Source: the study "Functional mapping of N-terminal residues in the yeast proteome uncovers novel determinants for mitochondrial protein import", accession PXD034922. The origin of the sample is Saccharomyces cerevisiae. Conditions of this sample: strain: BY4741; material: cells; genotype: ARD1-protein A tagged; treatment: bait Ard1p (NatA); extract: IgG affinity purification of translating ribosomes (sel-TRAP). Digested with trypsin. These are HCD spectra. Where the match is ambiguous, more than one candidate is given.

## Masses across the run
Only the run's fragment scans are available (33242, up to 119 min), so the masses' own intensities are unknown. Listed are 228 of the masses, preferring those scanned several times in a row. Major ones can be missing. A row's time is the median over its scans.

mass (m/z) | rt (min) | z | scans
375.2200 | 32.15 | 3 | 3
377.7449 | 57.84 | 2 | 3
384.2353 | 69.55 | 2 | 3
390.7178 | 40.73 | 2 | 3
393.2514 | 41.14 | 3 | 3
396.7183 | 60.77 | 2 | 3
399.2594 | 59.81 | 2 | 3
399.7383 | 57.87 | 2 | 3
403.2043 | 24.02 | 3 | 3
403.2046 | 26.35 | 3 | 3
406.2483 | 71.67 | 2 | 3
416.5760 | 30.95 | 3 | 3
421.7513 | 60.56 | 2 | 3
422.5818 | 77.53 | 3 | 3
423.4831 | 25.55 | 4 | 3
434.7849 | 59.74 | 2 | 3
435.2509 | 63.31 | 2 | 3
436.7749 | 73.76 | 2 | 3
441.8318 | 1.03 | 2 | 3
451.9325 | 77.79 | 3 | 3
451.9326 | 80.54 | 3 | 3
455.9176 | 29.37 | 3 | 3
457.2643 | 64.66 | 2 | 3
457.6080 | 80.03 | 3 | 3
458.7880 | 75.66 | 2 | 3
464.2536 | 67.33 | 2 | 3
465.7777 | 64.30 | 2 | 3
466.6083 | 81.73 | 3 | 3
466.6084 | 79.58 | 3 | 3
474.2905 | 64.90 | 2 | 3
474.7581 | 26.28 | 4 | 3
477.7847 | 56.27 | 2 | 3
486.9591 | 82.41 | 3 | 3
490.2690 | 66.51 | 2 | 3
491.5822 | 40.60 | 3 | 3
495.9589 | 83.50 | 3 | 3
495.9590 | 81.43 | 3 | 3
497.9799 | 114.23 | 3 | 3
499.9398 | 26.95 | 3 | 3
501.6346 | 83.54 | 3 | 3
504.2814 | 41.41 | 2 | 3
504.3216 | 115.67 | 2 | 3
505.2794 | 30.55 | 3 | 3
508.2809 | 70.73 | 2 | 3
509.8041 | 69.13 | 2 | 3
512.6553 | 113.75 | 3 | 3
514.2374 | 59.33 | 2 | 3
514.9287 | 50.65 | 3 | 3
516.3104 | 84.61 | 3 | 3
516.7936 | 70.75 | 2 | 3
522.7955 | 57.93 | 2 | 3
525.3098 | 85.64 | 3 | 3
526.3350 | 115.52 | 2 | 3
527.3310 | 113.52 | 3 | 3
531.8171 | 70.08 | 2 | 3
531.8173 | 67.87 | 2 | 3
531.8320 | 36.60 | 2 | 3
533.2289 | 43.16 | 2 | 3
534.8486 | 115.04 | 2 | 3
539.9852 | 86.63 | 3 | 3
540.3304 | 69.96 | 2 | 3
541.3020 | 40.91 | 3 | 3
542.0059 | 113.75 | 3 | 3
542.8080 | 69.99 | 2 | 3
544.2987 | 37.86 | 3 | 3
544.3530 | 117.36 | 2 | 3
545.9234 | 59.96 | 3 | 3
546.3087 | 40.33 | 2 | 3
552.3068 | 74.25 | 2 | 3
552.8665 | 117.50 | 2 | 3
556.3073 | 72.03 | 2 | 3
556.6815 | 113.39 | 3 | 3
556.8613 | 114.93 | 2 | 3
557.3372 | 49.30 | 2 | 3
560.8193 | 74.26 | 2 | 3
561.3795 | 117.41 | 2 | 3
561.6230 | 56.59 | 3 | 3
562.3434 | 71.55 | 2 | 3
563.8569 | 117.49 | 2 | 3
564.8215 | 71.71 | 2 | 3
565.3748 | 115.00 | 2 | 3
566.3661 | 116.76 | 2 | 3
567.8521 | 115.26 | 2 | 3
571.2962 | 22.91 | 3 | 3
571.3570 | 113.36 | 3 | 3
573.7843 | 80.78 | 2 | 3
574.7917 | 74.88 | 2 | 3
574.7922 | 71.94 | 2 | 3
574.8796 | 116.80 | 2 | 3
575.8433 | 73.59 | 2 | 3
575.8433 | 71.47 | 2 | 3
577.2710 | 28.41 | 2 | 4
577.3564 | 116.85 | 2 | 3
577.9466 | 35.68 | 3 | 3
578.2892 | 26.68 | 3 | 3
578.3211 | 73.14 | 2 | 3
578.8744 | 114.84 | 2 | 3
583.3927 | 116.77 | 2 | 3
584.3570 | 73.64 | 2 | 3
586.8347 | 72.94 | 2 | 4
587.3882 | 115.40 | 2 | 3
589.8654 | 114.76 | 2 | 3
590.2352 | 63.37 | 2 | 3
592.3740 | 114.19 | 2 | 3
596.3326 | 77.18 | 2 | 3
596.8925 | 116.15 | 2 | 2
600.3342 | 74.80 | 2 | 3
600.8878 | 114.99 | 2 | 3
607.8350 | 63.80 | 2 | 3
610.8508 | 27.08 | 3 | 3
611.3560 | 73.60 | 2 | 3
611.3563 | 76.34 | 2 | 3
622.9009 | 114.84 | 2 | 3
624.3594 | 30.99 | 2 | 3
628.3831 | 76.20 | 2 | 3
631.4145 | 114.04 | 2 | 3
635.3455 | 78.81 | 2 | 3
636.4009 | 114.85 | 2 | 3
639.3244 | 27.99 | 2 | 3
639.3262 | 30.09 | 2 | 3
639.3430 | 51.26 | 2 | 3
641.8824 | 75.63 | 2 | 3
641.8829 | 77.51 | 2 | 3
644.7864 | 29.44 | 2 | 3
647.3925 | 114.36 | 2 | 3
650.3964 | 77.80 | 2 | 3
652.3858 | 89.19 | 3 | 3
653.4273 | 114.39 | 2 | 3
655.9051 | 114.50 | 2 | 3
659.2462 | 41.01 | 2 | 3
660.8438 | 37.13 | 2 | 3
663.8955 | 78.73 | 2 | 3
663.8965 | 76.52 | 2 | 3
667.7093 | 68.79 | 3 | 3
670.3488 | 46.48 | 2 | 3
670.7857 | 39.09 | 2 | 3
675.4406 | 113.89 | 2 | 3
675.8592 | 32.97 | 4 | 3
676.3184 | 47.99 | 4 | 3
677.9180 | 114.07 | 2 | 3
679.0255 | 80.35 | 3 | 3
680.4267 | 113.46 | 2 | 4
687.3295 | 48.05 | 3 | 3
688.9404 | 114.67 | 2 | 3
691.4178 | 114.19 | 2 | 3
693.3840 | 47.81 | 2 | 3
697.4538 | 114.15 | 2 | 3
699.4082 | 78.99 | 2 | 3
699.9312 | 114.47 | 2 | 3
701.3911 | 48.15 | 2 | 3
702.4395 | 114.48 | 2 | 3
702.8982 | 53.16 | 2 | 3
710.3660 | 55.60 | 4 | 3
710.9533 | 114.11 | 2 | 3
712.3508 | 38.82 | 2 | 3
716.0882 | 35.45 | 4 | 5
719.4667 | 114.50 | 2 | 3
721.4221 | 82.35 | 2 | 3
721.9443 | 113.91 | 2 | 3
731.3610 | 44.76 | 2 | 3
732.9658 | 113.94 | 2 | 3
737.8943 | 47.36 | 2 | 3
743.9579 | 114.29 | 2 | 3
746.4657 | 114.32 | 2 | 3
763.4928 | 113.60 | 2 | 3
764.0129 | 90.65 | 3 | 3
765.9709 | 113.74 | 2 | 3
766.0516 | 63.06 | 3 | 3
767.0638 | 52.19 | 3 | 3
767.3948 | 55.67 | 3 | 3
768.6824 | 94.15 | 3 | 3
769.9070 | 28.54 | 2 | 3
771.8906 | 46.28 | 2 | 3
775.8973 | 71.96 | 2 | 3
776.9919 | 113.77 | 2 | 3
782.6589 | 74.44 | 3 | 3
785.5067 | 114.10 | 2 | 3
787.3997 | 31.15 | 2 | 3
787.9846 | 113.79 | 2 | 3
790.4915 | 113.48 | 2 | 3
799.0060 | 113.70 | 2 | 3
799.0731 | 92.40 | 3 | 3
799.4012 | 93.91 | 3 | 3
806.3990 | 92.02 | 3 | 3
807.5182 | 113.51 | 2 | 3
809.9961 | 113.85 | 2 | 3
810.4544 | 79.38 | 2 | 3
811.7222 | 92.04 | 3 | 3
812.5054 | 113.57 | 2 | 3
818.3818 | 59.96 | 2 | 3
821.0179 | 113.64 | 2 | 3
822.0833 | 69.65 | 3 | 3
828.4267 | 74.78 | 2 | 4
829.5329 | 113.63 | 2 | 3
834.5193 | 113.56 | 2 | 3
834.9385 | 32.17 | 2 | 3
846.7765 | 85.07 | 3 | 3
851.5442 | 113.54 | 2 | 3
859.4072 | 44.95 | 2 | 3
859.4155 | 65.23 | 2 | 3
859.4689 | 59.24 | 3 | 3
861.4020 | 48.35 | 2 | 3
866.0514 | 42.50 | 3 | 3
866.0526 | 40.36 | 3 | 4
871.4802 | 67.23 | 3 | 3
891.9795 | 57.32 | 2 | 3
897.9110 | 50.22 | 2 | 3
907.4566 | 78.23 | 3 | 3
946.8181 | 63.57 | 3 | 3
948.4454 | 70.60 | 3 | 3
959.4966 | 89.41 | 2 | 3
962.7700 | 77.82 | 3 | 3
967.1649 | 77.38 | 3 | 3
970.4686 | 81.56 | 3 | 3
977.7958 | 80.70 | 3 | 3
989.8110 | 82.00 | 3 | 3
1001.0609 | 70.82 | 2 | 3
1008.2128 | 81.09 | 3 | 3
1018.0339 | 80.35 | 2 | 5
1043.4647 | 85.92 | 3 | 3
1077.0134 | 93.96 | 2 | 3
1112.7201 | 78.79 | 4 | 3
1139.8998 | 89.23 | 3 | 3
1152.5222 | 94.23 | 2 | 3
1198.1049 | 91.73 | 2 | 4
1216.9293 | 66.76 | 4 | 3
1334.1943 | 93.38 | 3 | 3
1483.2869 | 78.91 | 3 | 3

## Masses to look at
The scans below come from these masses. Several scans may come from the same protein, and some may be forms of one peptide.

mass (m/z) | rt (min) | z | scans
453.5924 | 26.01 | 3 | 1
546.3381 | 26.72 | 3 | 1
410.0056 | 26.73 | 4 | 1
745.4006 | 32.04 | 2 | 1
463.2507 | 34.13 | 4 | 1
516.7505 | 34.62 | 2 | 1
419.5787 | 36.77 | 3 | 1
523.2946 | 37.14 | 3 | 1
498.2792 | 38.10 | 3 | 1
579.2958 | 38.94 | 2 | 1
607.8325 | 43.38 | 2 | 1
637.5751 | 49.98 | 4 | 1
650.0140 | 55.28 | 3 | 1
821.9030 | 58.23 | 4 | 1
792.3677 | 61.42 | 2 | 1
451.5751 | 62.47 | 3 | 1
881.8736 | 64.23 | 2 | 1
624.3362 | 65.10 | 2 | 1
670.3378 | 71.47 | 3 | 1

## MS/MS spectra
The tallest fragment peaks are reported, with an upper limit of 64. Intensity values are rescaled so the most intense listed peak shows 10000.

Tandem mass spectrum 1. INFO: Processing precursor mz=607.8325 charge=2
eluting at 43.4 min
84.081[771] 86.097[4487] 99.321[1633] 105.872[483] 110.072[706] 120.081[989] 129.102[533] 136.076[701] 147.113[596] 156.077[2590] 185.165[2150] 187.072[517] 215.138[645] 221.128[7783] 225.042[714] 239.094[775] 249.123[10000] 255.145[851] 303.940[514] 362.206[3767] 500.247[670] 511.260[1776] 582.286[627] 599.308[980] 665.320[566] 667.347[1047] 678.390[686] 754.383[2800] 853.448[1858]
Ion assignments: 156.08 -> y1 +H; 255.15 -> y2 +V; 511.26 -> y5 +AAN; 667.35 -> y7 +GV; 754.38 -> y8 +S; 853.45 -> y9 +V; 249.12 -> b2 +TF; 362.21 -> b3 +L; 221.13 -> a2; 86.10 -> imm. L/I; 110.07 -> imm. H; 120.08 -> imm. F
Possible identities:
1) TFLVSGVAANVH - 99%

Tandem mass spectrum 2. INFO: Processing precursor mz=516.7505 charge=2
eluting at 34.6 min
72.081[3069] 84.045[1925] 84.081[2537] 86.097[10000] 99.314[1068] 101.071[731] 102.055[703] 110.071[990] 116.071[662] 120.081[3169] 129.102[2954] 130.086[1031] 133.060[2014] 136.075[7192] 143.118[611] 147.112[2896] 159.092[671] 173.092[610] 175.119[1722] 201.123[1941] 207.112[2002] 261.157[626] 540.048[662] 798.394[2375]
Ion assignments: no ion series assigned
Possible identities: none found

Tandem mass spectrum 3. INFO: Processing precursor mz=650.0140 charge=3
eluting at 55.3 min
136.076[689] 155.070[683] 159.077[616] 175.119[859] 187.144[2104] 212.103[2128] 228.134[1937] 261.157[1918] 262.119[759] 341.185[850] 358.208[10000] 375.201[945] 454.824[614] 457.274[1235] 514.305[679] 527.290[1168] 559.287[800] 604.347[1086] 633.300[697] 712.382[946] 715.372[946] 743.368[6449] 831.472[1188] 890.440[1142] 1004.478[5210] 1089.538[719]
Ion assignments: 261.16 -> y2 +NK; 358.21 -> y3 +P; 457.27 -> y4 +V; 604.35 -> y5 +F; 831.47 -> y7 +NL; 527.29 -> b4; 743.37 -> b6 +SE; 890.44 -> b7 +F; 1004.48 -> b8 +N; 559.29 -> b9^2 +I; 341.19 -> y3-NH3; 715.37 -> a6; 212.10 -> int(PN); 228.13 -> int(NI); 262.12 -> int(FN); 375.20 -> int(FNI)
Possible identities:
1) RQLESEFNINLFVPNK - 99%

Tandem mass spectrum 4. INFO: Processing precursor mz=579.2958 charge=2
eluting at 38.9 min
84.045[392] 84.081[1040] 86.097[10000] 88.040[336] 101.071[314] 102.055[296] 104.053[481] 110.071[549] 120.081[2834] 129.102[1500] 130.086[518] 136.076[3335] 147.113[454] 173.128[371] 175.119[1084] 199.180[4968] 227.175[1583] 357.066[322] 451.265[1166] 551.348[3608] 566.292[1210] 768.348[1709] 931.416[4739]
Ion assignments: 175.12 -> y1 +R; 451.27 -> y3 +YL; 566.29 -> y4 +D; 768.35 -> y6 +SD; 931.42 -> y7 +Y; 227.18 -> b2 +II; 199.18 -> a2; 86.10 -> imm. L/I; 88.04 -> imm. D; 136.08 -> imm. Y
Possible identities:
1) IIYSDDYLR - 99%

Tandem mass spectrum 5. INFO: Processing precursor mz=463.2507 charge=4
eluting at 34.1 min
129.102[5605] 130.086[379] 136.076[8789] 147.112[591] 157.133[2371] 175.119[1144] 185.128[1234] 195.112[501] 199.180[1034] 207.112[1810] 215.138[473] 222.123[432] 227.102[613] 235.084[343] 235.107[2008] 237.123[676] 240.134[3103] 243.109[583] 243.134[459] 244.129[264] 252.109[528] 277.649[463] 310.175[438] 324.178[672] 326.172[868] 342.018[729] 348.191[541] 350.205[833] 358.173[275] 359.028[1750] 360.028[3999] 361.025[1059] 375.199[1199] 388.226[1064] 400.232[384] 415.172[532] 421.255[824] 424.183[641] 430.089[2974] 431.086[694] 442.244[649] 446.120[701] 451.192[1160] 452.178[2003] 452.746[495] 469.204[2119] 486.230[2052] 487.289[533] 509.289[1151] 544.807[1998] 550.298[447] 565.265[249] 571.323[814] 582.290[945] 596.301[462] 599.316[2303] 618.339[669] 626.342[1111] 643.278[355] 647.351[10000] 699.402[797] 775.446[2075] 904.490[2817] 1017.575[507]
Ion assignments: 175.12 -> y1 +R; 421.26 -> y3 +VF; 550.30 -> y4 +E; 647.35 -> y5 +P; 324.18 -> y5^2; 775.45 -> y6 +K; 388.23 -> y6^2; 904.49 -> y7 +E; 452.75 -> y7^2; 1017.58 -> y8 +I; 509.29 -> y8^2; 544.81 -> y9^2 +A; 626.34 -> y10^2 +Y; 244.13 -> b2 +KD; 358.17 -> b3 +N; 486.23 -> b4 +Q; 599.32 -> b5 +I; 227.10 -> b2-NH3; 469.20 -> b4-NH3; 235.11 -> b4-NH3^2; 582.29 -> b5-NH3; 571.32 -> a5; 157.13 -> int(AI-CO); 185.13 -> int(AI); 215.14 -> int(IE-CO); 243.11 -> int(NQ); 243.13 -> int(IE); 326.17 -> int(PEV); 348.19 -> int(IYA); 136.08 -> imm. Y
Possible identities:
1) KDNQIYAIEKPEVFR - 99%

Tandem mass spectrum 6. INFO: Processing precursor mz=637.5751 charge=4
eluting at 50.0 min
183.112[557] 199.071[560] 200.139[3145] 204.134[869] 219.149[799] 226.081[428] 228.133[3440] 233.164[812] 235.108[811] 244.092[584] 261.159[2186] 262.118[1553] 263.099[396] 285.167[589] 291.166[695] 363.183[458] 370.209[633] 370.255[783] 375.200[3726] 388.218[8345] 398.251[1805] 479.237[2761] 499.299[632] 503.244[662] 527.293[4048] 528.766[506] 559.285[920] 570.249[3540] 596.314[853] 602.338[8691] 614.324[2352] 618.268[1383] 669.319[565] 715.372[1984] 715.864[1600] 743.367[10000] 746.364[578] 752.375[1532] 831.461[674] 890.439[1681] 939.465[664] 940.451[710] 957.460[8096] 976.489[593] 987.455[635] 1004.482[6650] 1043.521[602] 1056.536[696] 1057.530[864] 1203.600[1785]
Relative to scan 3, this peptide measures about 599.25 Da heavier. The peaks in common include scan 3's b4, b6, b7, b8 and b9^2. Shifted by that mass: that scan's y3 to 957.46 (y9 here), y4 to 1056.54 (y10 here), y5 to 1203.60 (y11 here).
Ion assignments: 204.13 -> y2 +GK; 291.17 -> y3 +S; 388.22 -> y4 +P; 503.24 -> y5 +D; 618.27 -> y6 +D; 746.36 -> y7 +K; 957.46 -> y9 +PN; 479.24 -> y9^2; 1056.54 -> y10 +V; 528.77 -> y10^2; 1203.60 -> y11 +F; 715.86 -> y13^2 +NL; 285.17 -> b2 +RQ; 398.25 -> b3 +L; 527.29 -> b4 +E; 614.32 -> b5 +S; 743.37 -> b6 +E; 890.44 -> b7 +F; 1004.48 -> b8 +N; 559.29 -> b9^2 +I; 370.21 -> y4-H2O; 596.31 -> b5-H2O; 363.18 -> b6-H2O^2; 987.46 -> b8-NH3; 370.26 -> a3; 499.30 -> a4; 715.37 -> a6; 976.49 -> a8; 200.14 -> int(NI-CO); 228.13 -> int(NI); 233.16 -> int(LF-CO); 261.16 -> int(LF); 262.12 -> int(FN); 375.20 -> int(FNI); 570.25 -> int(PNKDD); 1057.53 -> y10+i
Possible identities:
1) RQLESEFNINLFVPNKDDPSGK - 99%

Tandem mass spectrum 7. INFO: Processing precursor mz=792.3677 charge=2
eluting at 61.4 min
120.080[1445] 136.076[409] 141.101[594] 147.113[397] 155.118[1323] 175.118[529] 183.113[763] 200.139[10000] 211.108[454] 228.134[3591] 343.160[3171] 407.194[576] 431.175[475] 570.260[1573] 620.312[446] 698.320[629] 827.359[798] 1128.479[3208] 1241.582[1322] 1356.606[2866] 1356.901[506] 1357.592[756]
Ion assignments: 147.11 -> y1 +K; 407.19 -> y3 +ME; 570.26 -> y4 +Y; 698.32 -> y5 +Q; 827.36 -> y6 +E; 1128.48 -> y9 +SDV; 1241.58 -> y10 +L; 1356.61 -> y11 +D; 228.13 -> b2 +NI; 343.16 -> b3 +D; 211.11 -> b2-NH3; 200.14 -> a2; 431.18 -> int(DLSD); 136.08 -> imm. Y
Possible identities:
1) NIDLSDVEQYMEK - 99%

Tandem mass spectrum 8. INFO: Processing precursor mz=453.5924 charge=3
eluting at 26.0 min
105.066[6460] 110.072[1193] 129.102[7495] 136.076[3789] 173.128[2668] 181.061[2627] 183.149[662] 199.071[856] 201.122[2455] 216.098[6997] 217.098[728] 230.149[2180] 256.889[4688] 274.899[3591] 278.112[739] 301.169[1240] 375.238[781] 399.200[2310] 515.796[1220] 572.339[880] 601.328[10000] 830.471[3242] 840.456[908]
Ion assignments: 375.24 -> y3 +LSR; 601.33 -> y5 +PE; 301.17 -> y5^2; 830.47 -> y7 +TK; 515.80 -> y9^2 +SI; 572.34 -> y10^2 +L; 216.10 -> b2 +SQ; 199.07 -> b2-NH3
Possible identities:
1) SQLSITKPELSR - 90%

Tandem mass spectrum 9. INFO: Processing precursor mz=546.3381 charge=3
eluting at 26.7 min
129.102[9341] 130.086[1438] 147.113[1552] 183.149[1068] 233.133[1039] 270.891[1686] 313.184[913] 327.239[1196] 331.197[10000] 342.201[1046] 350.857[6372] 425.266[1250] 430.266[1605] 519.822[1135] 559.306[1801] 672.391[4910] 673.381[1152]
Ion assignments: 147.11 -> y1 +K; 331.20 -> y3 +PS; 430.27 -> y4 +V; 559.31 -> y5 +E; 672.39 -> y6 +I; 129.10 -> y1-H2O; 130.09 -> y1-NH3; 313.18 -> y3-H2O; 425.27 -> b8-NH3^2; 342.20 -> int(VIE)
Possible identities:
1) KLTKPINAVIEVPSK - 90%

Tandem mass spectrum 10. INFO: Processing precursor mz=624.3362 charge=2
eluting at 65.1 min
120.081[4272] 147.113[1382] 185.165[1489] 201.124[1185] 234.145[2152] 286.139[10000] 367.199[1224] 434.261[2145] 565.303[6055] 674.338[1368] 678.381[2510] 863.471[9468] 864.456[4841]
Ion assignments: 147.11 -> y1 +K; 234.15 -> y2 +S; 434.26 -> y4 +SL; 565.30 -> y5 +M; 678.38 -> y6 +I; 863.47 -> y8 +NA; 286.14 -> b3 +GDL; 367.20 -> b4-H2O; 201.12 -> int(SL)
Possible identities:
1) GDLVNAIMSLSK - 99%

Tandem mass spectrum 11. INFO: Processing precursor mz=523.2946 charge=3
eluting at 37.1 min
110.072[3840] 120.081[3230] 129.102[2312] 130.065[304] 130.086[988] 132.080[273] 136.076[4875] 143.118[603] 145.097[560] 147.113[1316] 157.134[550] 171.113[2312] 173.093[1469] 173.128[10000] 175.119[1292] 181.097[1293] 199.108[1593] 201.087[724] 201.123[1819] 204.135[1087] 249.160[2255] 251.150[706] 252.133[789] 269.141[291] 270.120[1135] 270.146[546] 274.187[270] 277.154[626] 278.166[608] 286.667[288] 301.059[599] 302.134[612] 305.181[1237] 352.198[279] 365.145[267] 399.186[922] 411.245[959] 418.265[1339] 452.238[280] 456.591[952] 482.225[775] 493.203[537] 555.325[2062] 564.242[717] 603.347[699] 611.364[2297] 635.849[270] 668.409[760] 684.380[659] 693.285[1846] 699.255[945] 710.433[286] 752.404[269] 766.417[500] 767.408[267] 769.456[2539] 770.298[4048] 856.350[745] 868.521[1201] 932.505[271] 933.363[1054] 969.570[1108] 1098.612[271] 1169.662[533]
Ion assignments: 147.11 -> y1 +K; 305.18 -> y3 +SA; 418.27 -> y4 +I; 555.33 -> y5 +H; 278.17 -> y5^2; 668.41 -> y6 +I; 769.46 -> y7 +T; 868.52 -> y8 +V; 969.57 -> y9 +T; 1098.61 -> y10 +E; 635.85 -> y12^2 +TA; 684.38 -> y13^2 +P; 456.59 -> y13^3; 201.12 -> b2 +SL; 129.10 -> y1-H2O; 130.09 -> y1-NH3; 173.13 -> a2; 252.13 -> int(PTA-H2O); 270.15 -> int(PTA); 302.13 -> int(TAE); 352.20 -> int(TIH); 399.19 -> int(PTAE); 110.07 -> imm. H
Possible identities:
1) SLPTAETVTIHISAK - 99%

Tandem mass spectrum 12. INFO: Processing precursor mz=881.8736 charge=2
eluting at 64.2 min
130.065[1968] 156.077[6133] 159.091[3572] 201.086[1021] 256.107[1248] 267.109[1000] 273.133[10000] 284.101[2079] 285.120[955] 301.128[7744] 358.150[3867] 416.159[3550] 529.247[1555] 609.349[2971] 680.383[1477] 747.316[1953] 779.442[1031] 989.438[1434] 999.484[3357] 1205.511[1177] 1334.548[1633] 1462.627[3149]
Ion assignments: 156.08 -> y1 +H; 285.12 -> y2 +E; 416.16 -> y3 +M; 529.25 -> y4 +I; 747.32 -> y6 +SM; 989.44 -> y8 +EL; 1205.51 -> y10 +TD; 1334.55 -> y11 +E; 1462.63 -> y13 +GA; 301.13 -> b2 +NW; 358.15 -> b3 +G; 267.11 -> y2-H2O; 284.10 -> b2-NH3; 273.13 -> a2; 201.09 -> int(AE); 159.09 -> imm. W
Possible identities:
1) NWGAETDELSMIMEH - 99%

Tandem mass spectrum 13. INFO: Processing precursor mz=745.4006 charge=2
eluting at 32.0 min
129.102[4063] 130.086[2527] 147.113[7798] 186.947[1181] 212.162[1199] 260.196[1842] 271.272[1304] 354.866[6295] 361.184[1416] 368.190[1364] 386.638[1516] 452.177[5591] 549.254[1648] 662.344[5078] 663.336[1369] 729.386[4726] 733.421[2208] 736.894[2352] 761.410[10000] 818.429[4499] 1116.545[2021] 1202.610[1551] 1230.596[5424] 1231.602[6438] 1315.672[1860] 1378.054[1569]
Ion assignments: 147.11 -> y1 +K; 260.20 -> y2 +I; 729.39 -> y8; 549.25 -> b4; 662.34 -> b5 +I; 761.41 -> b6 +V; 818.43 -> b7 +G; 1116.55 -> b11; 1230.60 -> b12 +N; 129.10 -> y1-H2O; 130.09 -> y1-NH3; 1315.67 -> y13-H2O; 663.34 -> b13-H2O^2; 1202.61 -> a12; 736.89 -> p-NH3^2; 1231.60 -> b12+i
Possible identities:
1) RFNMIVGPGGSNIK - 99%

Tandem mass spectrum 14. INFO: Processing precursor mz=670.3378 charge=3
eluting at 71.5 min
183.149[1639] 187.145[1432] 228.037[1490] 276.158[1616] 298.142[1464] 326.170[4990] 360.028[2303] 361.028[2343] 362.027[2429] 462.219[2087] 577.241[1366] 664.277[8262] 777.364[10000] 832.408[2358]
Ion assignments: 276.16 -> y2 +EK; 462.22 -> y4 +GE; 577.24 -> y5 +D; 664.28 -> y6 +S; 777.36 -> y7 +L; 832.41 -> b7; 187.15 -> a2; 326.17 -> int(PID)
Possible identities:
1) LTYEPIDLSSILSDGEEK - 90%

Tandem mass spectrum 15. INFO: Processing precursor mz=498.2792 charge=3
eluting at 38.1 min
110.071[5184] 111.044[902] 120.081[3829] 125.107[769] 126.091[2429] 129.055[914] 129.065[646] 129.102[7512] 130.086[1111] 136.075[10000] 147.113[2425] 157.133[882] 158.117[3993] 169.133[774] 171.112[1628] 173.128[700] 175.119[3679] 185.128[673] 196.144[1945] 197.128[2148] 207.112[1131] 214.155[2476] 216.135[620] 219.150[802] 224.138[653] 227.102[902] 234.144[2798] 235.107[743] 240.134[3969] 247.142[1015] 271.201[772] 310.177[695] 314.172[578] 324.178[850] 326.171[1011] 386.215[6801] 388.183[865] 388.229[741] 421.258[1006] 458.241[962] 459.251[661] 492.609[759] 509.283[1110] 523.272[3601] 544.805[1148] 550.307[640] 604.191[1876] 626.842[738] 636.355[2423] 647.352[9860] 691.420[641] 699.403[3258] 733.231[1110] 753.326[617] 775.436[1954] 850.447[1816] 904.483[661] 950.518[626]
Relative to scan 5, this peptide measures about 357.16 Da lighter. Shared peaks include scan 5's y4, y5, y5^2, y6, y6^2, y7, y8^2 and y9^2.
Ion assignments: 175.12 -> y1 +R; 421.26 -> y3 +VF; 550.31 -> y4 +E; 647.35 -> y5 +P; 324.18 -> y5^2; 775.44 -> y6 +K; 388.23 -> y6^2; 904.48 -> y7 +E; 509.28 -> y8^2 +I; 544.81 -> y9^2 +A; 224.14 -> b2-H2O; 388.18 -> b3-NH3; 458.24 -> b4-H2O; 214.16 -> a2; 492.61 -> p-NH3^3; 314.17 -> int(AIE); 326.17 -> int(PEV); 120.08 -> imm. F; 136.08 -> imm. Y
Possible identities:
1) QIYAIEKPEVFR - 99%

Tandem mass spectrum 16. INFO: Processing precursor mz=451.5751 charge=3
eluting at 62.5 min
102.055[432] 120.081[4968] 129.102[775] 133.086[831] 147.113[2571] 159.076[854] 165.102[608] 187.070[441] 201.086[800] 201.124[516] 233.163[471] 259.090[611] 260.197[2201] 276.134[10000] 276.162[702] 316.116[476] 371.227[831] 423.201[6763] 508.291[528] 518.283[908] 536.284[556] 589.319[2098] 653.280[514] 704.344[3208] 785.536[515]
Ion assignments: 147.11 -> y1 +K; 260.20 -> y2 +L; 518.28 -> y4 +EE; 589.32 -> y5 +A; 704.34 -> y6 +D; 276.13 -> b2 +FQ; 423.20 -> b3 +F; 536.28 -> b4 +L; 129.10 -> y1-H2O; 371.23 -> y3-H2O; 508.29 -> a4; 159.08 -> int(DA-CO); 187.07 -> int(DA); 201.09 -> int(AE); 259.09 -> int(EE); 316.12 -> int(DAE); 102.06 -> imm. E; 120.08 -> imm. F
Possible identities:
1) FQFLIDAEELK - 99%

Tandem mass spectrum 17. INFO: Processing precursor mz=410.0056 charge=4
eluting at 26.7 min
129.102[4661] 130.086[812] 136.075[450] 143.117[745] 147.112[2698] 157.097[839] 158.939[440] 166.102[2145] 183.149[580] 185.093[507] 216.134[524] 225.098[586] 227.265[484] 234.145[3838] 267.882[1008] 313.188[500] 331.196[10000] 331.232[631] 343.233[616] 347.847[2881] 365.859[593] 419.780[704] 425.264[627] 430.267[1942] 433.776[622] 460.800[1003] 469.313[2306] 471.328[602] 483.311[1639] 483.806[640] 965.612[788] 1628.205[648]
Same neutral mass as scan 9, in a different charge state and at about the same time. Recurring here: that scan's y1, y3 and y4.
Ion assignments: 147.11 -> y1 +K; 234.15 -> y2 +S; 331.20 -> y3 +P; 166.10 -> y3^2; 430.27 -> y4 +V; 343.23 -> b3 +KLT; 471.33 -> b4 +K; 433.78 -> b8^2; 965.61 -> b9 +V; 483.31 -> b9^2; 129.10 -> y1-H2O; 130.09 -> y1-NH3; 216.13 -> y2-H2O; 313.19 -> y3-H2O; 157.10 -> y3-H2O^2; 425.26 -> b8-NH3^2; 185.09 -> int(PS)
Possible identities:
1) KLTKPINAVIEVPSK - 99%

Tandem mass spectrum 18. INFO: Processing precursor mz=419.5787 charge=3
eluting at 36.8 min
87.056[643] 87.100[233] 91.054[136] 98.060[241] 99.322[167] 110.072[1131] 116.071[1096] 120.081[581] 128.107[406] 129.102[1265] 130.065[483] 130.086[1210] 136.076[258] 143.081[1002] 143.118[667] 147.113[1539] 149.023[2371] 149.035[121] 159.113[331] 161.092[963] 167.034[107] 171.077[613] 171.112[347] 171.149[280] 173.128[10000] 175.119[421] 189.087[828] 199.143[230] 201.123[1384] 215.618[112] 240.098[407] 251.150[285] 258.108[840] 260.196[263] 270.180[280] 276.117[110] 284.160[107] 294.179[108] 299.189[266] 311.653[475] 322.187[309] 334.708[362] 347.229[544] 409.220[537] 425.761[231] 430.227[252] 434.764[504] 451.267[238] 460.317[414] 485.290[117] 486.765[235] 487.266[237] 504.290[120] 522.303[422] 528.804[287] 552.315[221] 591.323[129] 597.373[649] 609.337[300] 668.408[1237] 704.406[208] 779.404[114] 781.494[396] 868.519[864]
Ion assignments: 147.11 -> y1 +K; 260.20 -> y2 +I; 347.23 -> y3 +S; 460.32 -> y4 +L; 597.37 -> y5 +H; 299.19 -> y5^2; 668.41 -> y6 +A; 334.71 -> y6^2; 781.49 -> y7 +L; 868.52 -> y8 +S; 434.76 -> y8^2; 485.29 -> y9^2 +T; 528.80 -> y10^2 +S; 201.12 -> b2 +SL; 129.10 -> y1-H2O; 130.09 -> y1-NH3; 425.76 -> y8-H2O^2; 779.40 -> b8-H2O; 173.13 -> a2; 161.09 -> int(ST-CO); 171.08 -> int(ST-H2O); 189.09 -> int(ST); 251.15 -> int(HL); 258.11 -> int(STS-H2O); 276.12 -> int(STS); 322.19 -> int(LAH); 409.22 -> int(SLAH); 451.27 -> int(HLSI); 110.07 -> imm. H
Possible identities:
1) SLSTSLAHLSIK - 99%

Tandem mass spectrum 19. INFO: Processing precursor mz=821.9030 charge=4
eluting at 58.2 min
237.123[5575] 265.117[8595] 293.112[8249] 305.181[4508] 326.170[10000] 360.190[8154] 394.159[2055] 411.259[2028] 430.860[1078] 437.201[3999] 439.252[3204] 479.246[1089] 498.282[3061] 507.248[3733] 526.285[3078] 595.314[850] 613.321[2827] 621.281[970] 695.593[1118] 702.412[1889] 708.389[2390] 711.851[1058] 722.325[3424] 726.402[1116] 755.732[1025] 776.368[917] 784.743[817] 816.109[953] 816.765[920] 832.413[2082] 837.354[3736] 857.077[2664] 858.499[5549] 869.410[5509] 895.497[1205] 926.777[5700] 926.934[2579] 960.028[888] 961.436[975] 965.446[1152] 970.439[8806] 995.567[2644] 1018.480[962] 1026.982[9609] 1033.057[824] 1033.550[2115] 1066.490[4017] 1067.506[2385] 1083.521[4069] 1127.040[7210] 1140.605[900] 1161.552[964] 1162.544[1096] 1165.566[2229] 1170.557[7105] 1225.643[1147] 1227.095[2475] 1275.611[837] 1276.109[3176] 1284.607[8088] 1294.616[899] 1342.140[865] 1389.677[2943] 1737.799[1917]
Ion assignments: 305.18 -> y3 +SAK; 621.28 -> y6 +SND; 722.33 -> y7 +T; 837.35 -> y8 +D; 965.45 -> y9 +K; 1066.49 -> y10 +T; 1165.57 -> y11 +V; 1294.62 -> y12 +E; 711.85 -> y13^2 +K; 776.37 -> y14^2 +E; 1737.80 -> y16 +GE; 869.41 -> y16^2; 926.93 -> y17^2 +D; 970.44 -> y18^2 +S; 1026.98 -> y19^2 +L; 1083.52 -> y20^2 +I; 1127.04 -> y21^2 +S; 1170.56 -> y22^2 +S; 1227.10 -> y23^2 +L; 1284.61 -> y24^2 +D; 1389.68 -> y26^2 +PI; 926.78 -> y26^3; 507.25 -> b4; 832.41 -> b7 +PID; 961.44 -> y18-H2O^2; 1018.48 -> y19-NH3^2; 1161.55 -> y22-H2O^2; 1275.61 -> y24-H2O^2; 1276.11 -> y24-NH3^2; 360.19 -> b3-H2O; 479.25 -> a4; 237.12 -> int(TY-CO); 265.12 -> int(TY); 293.11 -> int(YE); 326.17 -> int(PID); 394.16 -> int(TYE); 439.25 -> int(PIDL); 526.29 -> int(PIDLS); 613.32 -> int(PIDLSS)
Possible identities:
1) LTYEPIDLSSILSDGEEKEVTKDTSNDSAK - 99%

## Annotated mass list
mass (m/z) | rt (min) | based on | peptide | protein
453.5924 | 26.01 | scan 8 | SQLSITKPELSR | SCP160
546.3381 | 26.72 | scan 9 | KLTKPINAVIEVPSK | SCP160
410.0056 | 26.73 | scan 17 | KLTKPINAVIEVPSK | SCP160
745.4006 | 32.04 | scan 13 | RFNMIVGPGGSNIK | SCP160
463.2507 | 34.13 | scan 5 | KDNQIYAIEKPEVFR | EGD2
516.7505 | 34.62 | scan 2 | unassigned | -
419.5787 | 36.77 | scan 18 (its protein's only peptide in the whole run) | SLSTSLAHLSIK | MSO1 (rests on one peptide)
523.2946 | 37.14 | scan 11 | SLPTAETVTIHISAK | SCP160
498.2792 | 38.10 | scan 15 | QIYAIEKPEVFR | EGD2
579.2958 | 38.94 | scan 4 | IIYSDDYLR | SGD1
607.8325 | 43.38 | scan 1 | TFLVSGVAANVH | SCP160
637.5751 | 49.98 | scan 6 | RQLESEFNINLFVPNKDDPSGK | SCP160
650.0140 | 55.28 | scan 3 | RQLESEFNINLFVPNK | SCP160
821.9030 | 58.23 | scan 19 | LTYEPIDLSSILSDGEEKEVTKDTSNDSAK | SCP160
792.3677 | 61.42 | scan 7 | NIDLSDVEQYMEK | NOP53
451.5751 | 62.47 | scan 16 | FQFLIDAEELK | SCP160
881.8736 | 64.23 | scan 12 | NWGAETDELSMIMEH | RPS12
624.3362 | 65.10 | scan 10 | GDLVNAIMSLSK | EGD2
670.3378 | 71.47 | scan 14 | LTYEPIDLSSILSDGEEK | SCP160

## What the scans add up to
- Scans 1, 3, 6, 8, 9, 11, 13, 14, 16, 17 and 19: 10 peptides of Protein SCP160 (SCP160, P06105). These scans cover residues 119-130, 153-164, 173-187, 338-348, 439-453, 963-984, 1100-1129 and 1164-1177 of its 1222 residues.
- Scans 5, 10 and 15: 3 peptides of Nascent polypeptide-associated complex subunit alpha (EGD2, P38879). These scans cover residues 43-57 and 163-174 of its 174 residues.